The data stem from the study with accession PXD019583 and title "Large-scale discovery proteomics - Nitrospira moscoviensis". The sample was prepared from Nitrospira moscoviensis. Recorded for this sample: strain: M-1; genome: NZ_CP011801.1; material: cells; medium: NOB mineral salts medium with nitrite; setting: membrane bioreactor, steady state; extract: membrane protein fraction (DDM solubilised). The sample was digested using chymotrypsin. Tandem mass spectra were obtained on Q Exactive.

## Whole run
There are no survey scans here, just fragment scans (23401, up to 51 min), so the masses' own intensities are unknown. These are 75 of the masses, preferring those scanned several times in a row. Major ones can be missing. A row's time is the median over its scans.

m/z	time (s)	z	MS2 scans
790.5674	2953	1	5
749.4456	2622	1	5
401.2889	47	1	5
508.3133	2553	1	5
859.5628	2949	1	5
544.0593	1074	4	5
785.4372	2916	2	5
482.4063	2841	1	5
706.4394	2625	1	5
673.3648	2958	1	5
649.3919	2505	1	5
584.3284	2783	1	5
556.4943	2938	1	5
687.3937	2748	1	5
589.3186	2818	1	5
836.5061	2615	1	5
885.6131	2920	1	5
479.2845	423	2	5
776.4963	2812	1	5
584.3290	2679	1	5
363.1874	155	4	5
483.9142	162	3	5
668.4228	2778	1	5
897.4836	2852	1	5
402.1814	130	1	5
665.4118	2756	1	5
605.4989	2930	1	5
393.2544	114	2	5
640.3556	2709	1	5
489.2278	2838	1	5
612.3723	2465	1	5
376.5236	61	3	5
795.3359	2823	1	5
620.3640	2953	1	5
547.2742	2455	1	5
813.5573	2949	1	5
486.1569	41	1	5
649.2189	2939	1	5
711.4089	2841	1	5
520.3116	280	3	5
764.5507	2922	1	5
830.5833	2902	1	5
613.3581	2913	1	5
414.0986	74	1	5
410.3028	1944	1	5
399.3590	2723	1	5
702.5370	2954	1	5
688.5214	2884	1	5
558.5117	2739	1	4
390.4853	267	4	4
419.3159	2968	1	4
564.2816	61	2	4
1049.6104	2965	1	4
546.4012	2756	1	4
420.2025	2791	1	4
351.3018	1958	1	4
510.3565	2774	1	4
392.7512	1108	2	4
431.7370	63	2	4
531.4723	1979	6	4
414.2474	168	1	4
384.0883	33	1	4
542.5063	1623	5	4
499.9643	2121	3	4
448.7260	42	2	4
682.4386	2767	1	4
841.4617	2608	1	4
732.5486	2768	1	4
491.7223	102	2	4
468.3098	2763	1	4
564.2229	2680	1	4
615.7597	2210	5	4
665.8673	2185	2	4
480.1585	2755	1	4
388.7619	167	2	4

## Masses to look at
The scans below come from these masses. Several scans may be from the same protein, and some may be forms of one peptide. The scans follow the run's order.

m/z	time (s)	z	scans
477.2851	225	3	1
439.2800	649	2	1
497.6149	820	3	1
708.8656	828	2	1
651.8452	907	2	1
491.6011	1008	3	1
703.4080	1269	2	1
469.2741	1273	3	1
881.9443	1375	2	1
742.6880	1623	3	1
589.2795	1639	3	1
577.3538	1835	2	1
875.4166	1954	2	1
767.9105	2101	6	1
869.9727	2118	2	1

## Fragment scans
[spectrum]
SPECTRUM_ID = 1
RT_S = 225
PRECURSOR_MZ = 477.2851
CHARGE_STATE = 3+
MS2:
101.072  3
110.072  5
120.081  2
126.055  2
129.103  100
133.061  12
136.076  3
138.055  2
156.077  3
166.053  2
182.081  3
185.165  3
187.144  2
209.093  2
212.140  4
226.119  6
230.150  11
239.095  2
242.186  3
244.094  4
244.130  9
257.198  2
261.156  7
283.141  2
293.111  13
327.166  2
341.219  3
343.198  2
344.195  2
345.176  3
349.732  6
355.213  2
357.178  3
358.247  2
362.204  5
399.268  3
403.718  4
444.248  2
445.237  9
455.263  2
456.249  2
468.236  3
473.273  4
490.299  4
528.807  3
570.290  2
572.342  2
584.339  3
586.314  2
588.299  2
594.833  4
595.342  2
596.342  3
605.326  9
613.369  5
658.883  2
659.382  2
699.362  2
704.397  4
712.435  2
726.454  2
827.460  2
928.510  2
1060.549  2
Explained peaks: y1 +N 133.06; y2 +K 261.16; y3 +T 362.20; y4 +K 490.30; y5 +D 605.33; y6 +V 704.40; y8^2 +QL 473.27; y10^2 +KD 594.83; y11^2 +K 658.88; b2 +LK 242.19; b5 +KDQ 613.37; b6 +L 726.45; y2-NH3 244.13; y3-H2O 344.20; y3-NH3 345.18; y5-NH3 588.30; y8-NH3 928.51; y10-NH3^2 586.31; b5-NH3 596.34; b6-NH3^2 355.21; internal QLV 341.22; internal VDK 343.20; internal DQL 357.18; internal KTK 358.25; internal VDKT 444.25; internal DQLV 456.25; imm(Q) 101.07; y11^2+i 659.38
Likeliest peptide: LKKDQLVDKTKN (confidence 0.99)
Protein: Ketol-acid reductoisomerase (NADP(+)) (ilvC, A0A0K2G8M2)

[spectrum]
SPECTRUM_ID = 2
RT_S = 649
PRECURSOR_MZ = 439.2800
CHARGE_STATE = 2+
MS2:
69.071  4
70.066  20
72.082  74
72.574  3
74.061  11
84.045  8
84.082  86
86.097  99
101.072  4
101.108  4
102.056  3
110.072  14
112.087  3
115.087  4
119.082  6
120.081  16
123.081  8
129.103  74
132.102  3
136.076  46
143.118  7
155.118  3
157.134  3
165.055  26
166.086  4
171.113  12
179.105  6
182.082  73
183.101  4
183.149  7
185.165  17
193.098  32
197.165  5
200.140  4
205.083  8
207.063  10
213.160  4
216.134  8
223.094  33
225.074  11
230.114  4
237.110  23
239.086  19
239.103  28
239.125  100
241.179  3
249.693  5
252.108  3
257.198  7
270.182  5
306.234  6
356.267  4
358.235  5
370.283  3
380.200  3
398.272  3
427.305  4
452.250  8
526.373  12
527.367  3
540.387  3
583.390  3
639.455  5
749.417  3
Explained peaks: y1 +Y 182.08; y2 +G 239.10; b2 +KK 257.20; b3 +V 356.27; b4 +A 427.31; b5 +V 526.37; b6 +I 639.46; a1 101.11; internal VAV 270.18; imm(V) 72.08; imm(K-NH3) 84.08; imm(L/I) 86.10; imm(Y) 136.08
Likeliest peptide: KKVAVIGY (confidence 0.99)
Protein: Ketol-acid reductoisomerase (NADP(+)) (ilvC, A0A0K2G8M2)

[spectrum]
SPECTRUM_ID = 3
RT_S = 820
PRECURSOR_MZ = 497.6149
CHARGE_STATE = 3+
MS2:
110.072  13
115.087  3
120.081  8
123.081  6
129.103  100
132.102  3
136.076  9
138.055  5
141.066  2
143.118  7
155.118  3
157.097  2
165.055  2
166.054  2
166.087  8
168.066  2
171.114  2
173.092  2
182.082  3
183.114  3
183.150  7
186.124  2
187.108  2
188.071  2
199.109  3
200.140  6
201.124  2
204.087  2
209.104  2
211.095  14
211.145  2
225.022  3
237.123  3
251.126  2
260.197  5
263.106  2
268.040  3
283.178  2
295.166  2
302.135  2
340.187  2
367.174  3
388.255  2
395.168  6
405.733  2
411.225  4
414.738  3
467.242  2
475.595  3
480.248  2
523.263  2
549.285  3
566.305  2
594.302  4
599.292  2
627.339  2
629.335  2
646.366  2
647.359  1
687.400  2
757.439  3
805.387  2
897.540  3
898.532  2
Explained peaks: y1 +L 132.10; y2 +K 260.20; y4 +GA 388.26; y7 +EAV 687.40; y9 +PI 897.54; y13^2 646.37; b2 +AK 200.14; b6 594.30; b9^2 +PIE 467.24; b2-NH3 183.11; a6 566.31; imm(H) 110.07
Likeliest peptide: AKGEAHPIEAVGAKL (confidence 0.90)
Protein: Ketol-acid reductoisomerase (NADP(+)) (ilvC, A0A0K2G8M2)

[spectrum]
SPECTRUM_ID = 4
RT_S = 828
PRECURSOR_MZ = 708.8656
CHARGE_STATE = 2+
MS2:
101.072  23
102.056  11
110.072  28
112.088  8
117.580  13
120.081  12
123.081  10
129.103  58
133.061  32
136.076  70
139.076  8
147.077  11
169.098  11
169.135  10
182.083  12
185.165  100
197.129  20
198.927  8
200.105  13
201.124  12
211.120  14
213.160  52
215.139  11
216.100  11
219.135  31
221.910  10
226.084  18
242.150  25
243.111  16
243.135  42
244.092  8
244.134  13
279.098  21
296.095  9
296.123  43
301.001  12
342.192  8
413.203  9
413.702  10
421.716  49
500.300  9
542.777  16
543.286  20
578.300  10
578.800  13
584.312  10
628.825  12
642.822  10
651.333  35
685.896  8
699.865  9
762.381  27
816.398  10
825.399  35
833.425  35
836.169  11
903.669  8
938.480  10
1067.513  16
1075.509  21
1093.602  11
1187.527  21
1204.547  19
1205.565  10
Explained peaks: y1 +N 133.06; y2 +Y 296.12; y6 762.38; y7 +A 833.43; y9 +NQ 1075.51; y10 +E 1204.55; b2 +VL 213.16; b5 +ENQ 584.31; y2-NH3 279.10; y7-NH3 816.40; y10-NH3 1187.53; a2 185.17; p-H2O^2 699.87; imm(Q) 101.07; imm(E) 102.06; imm(R-NH3) 112.09; imm(Y) 136.08
Likeliest peptide: VLENQANRPVYN (confidence 0.99)
Protein: Ketol-acid reductoisomerase (NADP(+)) (ilvC, A0A0K2G8M2)

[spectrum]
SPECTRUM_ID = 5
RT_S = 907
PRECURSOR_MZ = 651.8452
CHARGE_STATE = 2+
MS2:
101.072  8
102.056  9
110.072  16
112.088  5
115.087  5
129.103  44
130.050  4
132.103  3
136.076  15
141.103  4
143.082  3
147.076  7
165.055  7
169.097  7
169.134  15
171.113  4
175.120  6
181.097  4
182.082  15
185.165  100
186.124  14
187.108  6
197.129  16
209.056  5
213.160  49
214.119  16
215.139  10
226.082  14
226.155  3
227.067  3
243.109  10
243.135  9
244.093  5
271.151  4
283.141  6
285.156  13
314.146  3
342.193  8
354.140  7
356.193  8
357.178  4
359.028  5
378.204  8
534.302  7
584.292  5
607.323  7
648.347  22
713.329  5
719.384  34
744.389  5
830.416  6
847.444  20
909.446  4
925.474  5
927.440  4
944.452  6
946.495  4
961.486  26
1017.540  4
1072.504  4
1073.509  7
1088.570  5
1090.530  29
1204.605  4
Against scan 4, the neutral mass is about 114.04 Da lighter. Shared peaks include scan 4's b2. Shifted by that mass: that scan's y2 to 182.08 (y1 here), y6 to 648.35 (y5 here), y7 to 719.38 (y6 here), y9 to 961.49 (y8 here), y10 to 1090.53 (y9 here).
Explained peaks: y1 +Y 182.08; y3 +PV 378.20; y4 +R 534.30; y5 +N 648.35; y6 +A 719.38; y7 +Q 847.44; y8 +N 961.49; y9 +E 1090.53; b2 +VL 213.16; y7-NH3 830.42; y8-NH3 944.45; y9-NH3 1073.51; a2 185.17; internal PV-CO 169.13; internal PV 197.13; internal LE-CO 215.14; internal EN-H2O 226.08; internal NQ 243.11; internal LE 243.14; internal EN 244.09; internal NR 271.15; internal NQA 314.15; internal LEN 357.18; imm(Q) 101.07; imm(E) 102.06; imm(R-NH3) 112.09; imm(Y) 136.08
Likeliest peptide: VLENQANRPVY (confidence 0.99)
Protein: Ketol-acid reductoisomerase (NADP(+)) (ilvC, A0A0K2G8M2)

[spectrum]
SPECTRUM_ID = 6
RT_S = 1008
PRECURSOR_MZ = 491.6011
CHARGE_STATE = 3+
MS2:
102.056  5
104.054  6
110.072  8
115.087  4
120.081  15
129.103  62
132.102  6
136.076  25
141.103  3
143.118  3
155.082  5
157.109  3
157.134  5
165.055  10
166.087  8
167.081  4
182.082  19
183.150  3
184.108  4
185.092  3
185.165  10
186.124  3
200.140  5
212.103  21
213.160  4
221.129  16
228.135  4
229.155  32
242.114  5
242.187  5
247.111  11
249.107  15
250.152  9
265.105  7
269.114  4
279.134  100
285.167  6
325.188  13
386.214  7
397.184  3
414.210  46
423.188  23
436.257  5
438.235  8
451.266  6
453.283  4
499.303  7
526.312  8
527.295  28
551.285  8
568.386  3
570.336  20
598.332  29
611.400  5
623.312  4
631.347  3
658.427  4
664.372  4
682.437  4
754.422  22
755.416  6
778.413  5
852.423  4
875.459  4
Explained peaks: y1 +Y 182.08; y2 +S 269.11; y4 +PG 423.19; y5 +K 551.29; y6 +L 664.37; y7 +N 778.41; y8 +P 875.46; y8^2 438.24; b2 +RQ 285.17; b3 +E 414.21; b4 +I 527.30; b5 +A 598.33; b3-NH3 397.18; a3 386.21; a4 499.30; a5 570.34; internal PGS 242.11; internal PNL 325.19; internal PNLK 453.28; imm(E) 102.06; imm(Y) 136.08
Likeliest peptide: RQEIAPNLKPGSY (confidence 0.99)
Protein: Ketol-acid reductoisomerase (NADP(+)) (ilvC, A0A0K2G8M2)

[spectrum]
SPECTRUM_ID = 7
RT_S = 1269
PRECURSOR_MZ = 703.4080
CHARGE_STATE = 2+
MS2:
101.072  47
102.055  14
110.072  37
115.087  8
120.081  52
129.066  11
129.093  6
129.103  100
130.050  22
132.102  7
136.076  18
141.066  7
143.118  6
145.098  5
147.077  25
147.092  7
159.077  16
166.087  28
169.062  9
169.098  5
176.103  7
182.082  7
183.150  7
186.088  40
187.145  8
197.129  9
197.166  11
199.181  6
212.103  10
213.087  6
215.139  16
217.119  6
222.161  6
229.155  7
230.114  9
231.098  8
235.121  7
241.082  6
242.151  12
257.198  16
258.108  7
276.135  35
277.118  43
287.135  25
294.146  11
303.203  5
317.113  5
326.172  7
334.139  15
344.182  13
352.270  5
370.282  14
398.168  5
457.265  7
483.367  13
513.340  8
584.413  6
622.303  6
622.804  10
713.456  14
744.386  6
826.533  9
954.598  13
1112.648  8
Explained peaks: y1 +F 166.09; y2 +Q 294.15; b2 +KK 257.20; b3 +I 370.28; b4 +L 483.37; b5 +T 584.41; b6 +E 713.46; b7 +I 826.53; b8 +Q 954.60; y2-H2O 276.14; y2-NH3 277.12; y3-NH3 334.14; b3-H2O 352.27; internal QTG 287.14; internal LTE-H2O 326.17; internal LTE 344.18; internal ILTE 457.27; imm(Q) 101.07; imm(E) 102.06; imm(F) 120.08
Likeliest peptide: KKILTEIQTGQF (confidence 0.99)
Protein: Ketol-acid reductoisomerase (NADP(+)) (ilvC, A0A0K2G8M2)

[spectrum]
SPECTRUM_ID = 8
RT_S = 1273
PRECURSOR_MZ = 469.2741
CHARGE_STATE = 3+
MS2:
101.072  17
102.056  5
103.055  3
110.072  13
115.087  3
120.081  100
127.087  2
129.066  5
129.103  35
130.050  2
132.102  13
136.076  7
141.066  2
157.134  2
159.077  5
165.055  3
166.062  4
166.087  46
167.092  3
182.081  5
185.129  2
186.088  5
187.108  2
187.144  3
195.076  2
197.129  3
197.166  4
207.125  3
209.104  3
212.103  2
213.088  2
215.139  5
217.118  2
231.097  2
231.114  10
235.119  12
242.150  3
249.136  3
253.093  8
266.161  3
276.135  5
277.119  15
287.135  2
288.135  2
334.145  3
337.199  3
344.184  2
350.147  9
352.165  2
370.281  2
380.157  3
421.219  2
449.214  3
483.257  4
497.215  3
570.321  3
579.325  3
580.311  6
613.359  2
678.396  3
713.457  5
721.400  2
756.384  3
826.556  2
The same neutral mass as scan 7, at another charge and at about the same time. Shared peaks include that scan's b3, b6 and y1.
Explained peaks: y1 +F 166.09; b2^2 +KK 129.10; b3 +I 370.28; b6 +LTE 713.46; y2-H2O 276.14; y2-NH3 277.12; y3-NH3 334.15; internal TG-H2O 141.07; internal TG 159.08; internal GQ 186.09; internal LT-CO 187.14; internal LT-H2O 197.13; internal TE-H2O 213.09; internal LT 215.14; internal TE 231.10; internal IQ 242.15; internal QTG 287.14; internal LTE 344.18; imm(Q) 101.07; imm(E) 102.06; imm(F) 120.08; y1+i 167.09
Likeliest peptide: KKILTEIQTGQF (confidence 0.90)
Protein: Ketol-acid reductoisomerase (NADP(+)) (ilvC, A0A0K2G8M2)

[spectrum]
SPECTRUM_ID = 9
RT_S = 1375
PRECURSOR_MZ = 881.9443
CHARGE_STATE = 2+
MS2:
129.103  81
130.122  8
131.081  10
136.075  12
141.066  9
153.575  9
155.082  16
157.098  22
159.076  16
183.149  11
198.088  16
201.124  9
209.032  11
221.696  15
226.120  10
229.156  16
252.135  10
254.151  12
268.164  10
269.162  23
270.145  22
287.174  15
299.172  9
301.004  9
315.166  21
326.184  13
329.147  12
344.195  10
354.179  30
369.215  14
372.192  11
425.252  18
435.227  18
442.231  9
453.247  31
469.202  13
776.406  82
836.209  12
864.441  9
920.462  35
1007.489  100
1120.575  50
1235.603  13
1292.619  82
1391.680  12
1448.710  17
Explained peaks: y7 776.41; y9 +GS 920.46; y10 +S 1007.49; y11 +I 1120.58; y12 +D 1235.60; y13 +G 1292.62; y14 +V 1391.68; y15 +G 1448.71; b2 +GV 157.10; b4 +GT 315.17; b5 +G 372.19; b5-H2O 354.18; b6-H2O 453.25; a2 129.10; a5 344.20; internal GT-CO 131.08; internal GT-H2O 141.07; internal PG 155.08; internal GT 159.08; internal IS 201.12; internal GVGD 329.15
Likeliest peptide: GVGTGVGDISGSPGRTQAF (confidence 0.99)
Protein: Uncharacterized protein (NITMOv2_1768, A0A0K2GB67)

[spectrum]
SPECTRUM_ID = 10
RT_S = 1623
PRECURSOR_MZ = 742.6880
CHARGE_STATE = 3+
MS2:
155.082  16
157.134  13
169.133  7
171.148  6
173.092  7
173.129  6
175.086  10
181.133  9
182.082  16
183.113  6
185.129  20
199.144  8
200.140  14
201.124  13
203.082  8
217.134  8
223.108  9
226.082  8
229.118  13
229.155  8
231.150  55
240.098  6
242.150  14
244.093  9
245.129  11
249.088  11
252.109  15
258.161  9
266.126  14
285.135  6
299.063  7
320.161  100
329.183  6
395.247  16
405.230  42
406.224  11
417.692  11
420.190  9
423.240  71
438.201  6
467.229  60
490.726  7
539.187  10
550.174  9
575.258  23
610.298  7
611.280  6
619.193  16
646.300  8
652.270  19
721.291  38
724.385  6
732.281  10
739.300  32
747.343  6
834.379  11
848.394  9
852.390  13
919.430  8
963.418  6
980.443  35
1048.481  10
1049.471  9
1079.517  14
Explained peaks: y1 +Y 182.08; y3 +QQ 438.20; y4 +H 575.26; y5 +A 646.30; y6 +T 747.34; y7 +T 848.39; y8 +A 919.43; y9 +E 1048.48; b2 +NH 252.11; b5 +GDD 539.19; b6 +I 652.27; b7 +S 739.30; b8 +L 852.39; b9 +Q 980.44; b9^2 490.73; b10 +V 1079.52; y3-H2O 420.19; b7-H2O 721.29; b8-H2O 834.38; b8-H2O^2 417.69; b9-NH3 963.42; internal SLQ 329.18
Likeliest peptide: NHGDDISLQVVEATTAHQQY (confidence 0.99)
Protein: Uncharacterized protein (NITMOv2_1768, A0A0K2GB67)

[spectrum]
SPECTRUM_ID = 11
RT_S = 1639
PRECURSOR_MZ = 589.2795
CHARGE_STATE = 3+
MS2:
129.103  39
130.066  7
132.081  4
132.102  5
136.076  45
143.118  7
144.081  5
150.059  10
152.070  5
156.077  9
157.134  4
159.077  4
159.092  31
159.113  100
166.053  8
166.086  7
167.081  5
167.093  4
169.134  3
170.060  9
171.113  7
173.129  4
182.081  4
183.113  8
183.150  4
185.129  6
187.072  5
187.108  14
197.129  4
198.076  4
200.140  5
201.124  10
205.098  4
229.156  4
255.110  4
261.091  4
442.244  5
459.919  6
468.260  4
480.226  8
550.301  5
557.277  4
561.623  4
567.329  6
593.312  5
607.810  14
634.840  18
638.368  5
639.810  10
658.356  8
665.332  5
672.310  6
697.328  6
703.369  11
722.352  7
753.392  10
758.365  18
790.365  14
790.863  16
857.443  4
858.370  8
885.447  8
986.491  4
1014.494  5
Explained peaks: y1 +M(ox) 166.05; y4 +SRA 480.23; y5 +L 593.31; y6 +E 722.35; y11^2 639.81; y12^2 +D 697.33; y13^2 +W 790.37; b2 +SV 187.11; y6-CH4SO 658.36; y11-CH4SO^2 607.81; y13-CH4SO^2 758.37; a2 159.11; internal DRVA 442.24; imm(W) 159.09; y13^2+i 790.86
Likeliest peptide: SVWDDRVADELSRAM(ox) (confidence 0.98)
Protein: 6-phosphogluconate dehydrogenase (NITMOv2_4818, A0A0K2GJS0)

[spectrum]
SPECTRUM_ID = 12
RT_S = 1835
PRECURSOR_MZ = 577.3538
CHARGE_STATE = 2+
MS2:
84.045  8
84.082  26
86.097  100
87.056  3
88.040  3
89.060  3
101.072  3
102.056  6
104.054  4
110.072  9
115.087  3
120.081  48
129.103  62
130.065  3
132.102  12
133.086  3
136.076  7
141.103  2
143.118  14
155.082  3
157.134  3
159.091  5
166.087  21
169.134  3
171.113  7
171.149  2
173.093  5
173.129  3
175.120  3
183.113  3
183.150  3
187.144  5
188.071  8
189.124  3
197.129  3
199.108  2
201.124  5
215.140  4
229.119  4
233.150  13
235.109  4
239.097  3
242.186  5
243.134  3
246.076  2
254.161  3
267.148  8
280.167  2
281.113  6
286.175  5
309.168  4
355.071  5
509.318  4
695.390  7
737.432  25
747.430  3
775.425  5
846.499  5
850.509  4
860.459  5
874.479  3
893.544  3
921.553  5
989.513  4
Explained peaks: y1 +L 132.10; y2 +T 233.15; b2 +RP 254.16; b5 +AAL 509.32; b7 +ID 737.43; b8 +I 850.51; b9 +A 921.55; y2-H2O 215.14; y3-H2O 286.18; imm(L/I) 86.10; imm(D) 88.04
Likeliest peptide: RPAALIDIATL (confidence 0.85); else anything else (confidence 0.15)
Protein: Probable cytosol aminopeptidase (pepA, A0A0K2G6Y2)

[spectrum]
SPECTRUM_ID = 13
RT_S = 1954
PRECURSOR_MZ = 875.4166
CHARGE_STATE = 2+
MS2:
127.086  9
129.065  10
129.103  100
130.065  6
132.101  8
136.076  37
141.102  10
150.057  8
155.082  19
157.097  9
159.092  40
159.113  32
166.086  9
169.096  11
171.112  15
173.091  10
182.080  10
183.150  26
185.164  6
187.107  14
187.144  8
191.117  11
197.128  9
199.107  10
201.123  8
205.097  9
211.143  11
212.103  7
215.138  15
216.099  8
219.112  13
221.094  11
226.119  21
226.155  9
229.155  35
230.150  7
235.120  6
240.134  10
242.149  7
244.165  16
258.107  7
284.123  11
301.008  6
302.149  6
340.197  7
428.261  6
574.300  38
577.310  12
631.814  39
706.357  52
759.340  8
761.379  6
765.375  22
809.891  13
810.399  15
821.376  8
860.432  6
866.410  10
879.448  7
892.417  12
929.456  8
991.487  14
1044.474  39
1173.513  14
Relative to scan 11, the neutral mass is about 16.00 Da lighter. Recurring here: scan 11's b2. Shifted by that mass, divided by the ion's charge: that scan's y1 to 150.06, y5 to 577.31, y6 to 706.36, y11^2 to 631.81.
Explained peaks: y1 +M 150.06; y2 +A 221.09; y5 +LSR 577.31; y6 +E 706.36; y7 +D 821.38; y8 +A 892.42; y9 +V 991.49; y10^2 +R 574.30; y11^2 +D 631.81; b2 +SV 187.11; b6 759.34; b8 +VA 929.46; b9 +D 1044.47; b10 +E 1173.51; b13^2 +LSR 765.38; b2-H2O 169.10; a2 159.11; p-H2O^2 866.41; internal LSRA 428.26; imm(W) 159.09
Likeliest peptide: SVWDDRVADELSRAM (confidence 0.99)
Protein: 6-phosphogluconate dehydrogenase (NITMOv2_4818, A0A0K2GJS0)

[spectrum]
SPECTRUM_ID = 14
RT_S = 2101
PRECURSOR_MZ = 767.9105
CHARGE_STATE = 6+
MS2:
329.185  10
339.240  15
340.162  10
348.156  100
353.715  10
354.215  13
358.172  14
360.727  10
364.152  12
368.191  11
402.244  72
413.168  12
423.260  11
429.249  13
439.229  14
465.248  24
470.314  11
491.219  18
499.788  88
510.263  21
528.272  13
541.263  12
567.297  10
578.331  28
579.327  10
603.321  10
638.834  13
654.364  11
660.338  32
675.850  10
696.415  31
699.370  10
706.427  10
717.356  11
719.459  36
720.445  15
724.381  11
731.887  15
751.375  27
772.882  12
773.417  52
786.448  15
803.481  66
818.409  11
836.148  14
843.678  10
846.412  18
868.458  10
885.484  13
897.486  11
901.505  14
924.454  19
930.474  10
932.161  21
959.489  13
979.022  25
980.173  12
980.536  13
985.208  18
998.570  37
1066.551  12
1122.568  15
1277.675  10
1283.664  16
Explained peaks: no ion series assigned
Likeliest peptide: unassigned

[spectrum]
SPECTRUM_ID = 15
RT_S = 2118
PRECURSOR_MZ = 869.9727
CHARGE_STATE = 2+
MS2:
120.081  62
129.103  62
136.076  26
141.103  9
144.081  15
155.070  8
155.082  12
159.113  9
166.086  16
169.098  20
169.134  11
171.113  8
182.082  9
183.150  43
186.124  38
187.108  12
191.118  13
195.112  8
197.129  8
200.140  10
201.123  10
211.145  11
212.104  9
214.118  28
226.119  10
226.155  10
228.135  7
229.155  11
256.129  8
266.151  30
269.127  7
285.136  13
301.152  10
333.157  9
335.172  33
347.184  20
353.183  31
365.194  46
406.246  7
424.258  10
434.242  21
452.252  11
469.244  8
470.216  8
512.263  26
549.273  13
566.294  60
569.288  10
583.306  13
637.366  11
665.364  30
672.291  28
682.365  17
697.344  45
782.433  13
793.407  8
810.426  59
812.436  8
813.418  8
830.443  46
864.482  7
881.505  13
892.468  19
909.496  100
Explained peaks: y1 +F 166.09; y8 830.44; b2 +NI 228.14; b3 +H 365.19; b4 +F 512.26; b5 +G 569.29; b6 +Q 697.34; b7 +I 810.43; b8 +V 909.50; y8-H2O 812.44; y8-NH3 813.42; b3-H2O 347.18; b7-NH3 793.41; b8-NH3 892.47; a2 200.14; a7 782.43; a8 881.51; internal PAS 256.13; internal PPA 266.15; internal SVN 301.15; internal FGQ 333.16; internal PPAS 353.18; internal PPASV 452.25; internal PASVN 469.24; internal HFGQ 470.22; internal PPASVN 566.29; imm(F) 120.08
Likeliest peptide: NIHFGQIVPPASVNVF (confidence 0.99)
Protein: Ketol-acid reductoisomerase (NADP(+)) (ilvC, A0A0K2G8M2)

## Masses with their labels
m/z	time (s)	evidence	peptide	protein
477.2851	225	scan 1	LKKDQLVDKTKN	ilvC
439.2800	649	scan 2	KKVAVIGY	ilvC
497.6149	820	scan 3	AKGEAHPIEAVGAKL	ilvC
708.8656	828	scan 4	VLENQANRPVYN	ilvC
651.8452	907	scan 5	VLENQANRPVY	ilvC
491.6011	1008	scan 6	RQEIAPNLKPGSY	ilvC
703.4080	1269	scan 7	KKILTEIQTGQF	ilvC
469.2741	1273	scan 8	KKILTEIQTGQF	ilvC
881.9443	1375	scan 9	GVGTGVGDISGSPGRTQAF	Uncharacterized protein (A0A0K2GB67)
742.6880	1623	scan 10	NHGDDISLQVVEATTAHQQY	Uncharacterized protein (A0A0K2GB67)
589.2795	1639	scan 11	SVWDDRVADELSRAM(ox)	6-phosphogluconate dehydrogenase (A0A0K2GJS0)
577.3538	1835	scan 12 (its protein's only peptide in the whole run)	RPAALIDIATL	pepA (rests on one peptide)
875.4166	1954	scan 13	SVWDDRVADELSRAM	6-phosphogluconate dehydrogenase (A0A0K2GJS0)
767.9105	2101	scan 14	unknown	-
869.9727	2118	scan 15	NIHFGQIVPPASVNVF	ilvC

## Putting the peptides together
- Scans 1, 2, 3, 4, 5, 6, 7, 8 and 15: 8 peptides of Ketol-acid reductoisomerase (NADP(+)) (ilvC, A0A0K2G8M2). These scans cover residues 17-24, 89-101, 109-124, 274-285, 290-301, 305-319 and 326-337 of its 337 residues.
- Scans 9 and 10: 2 peptides of Uncharacterized protein (NITMOv2_1768, A0A0K2GB67). These scans cover residues 36-54 and 122-141 of its 248 residues.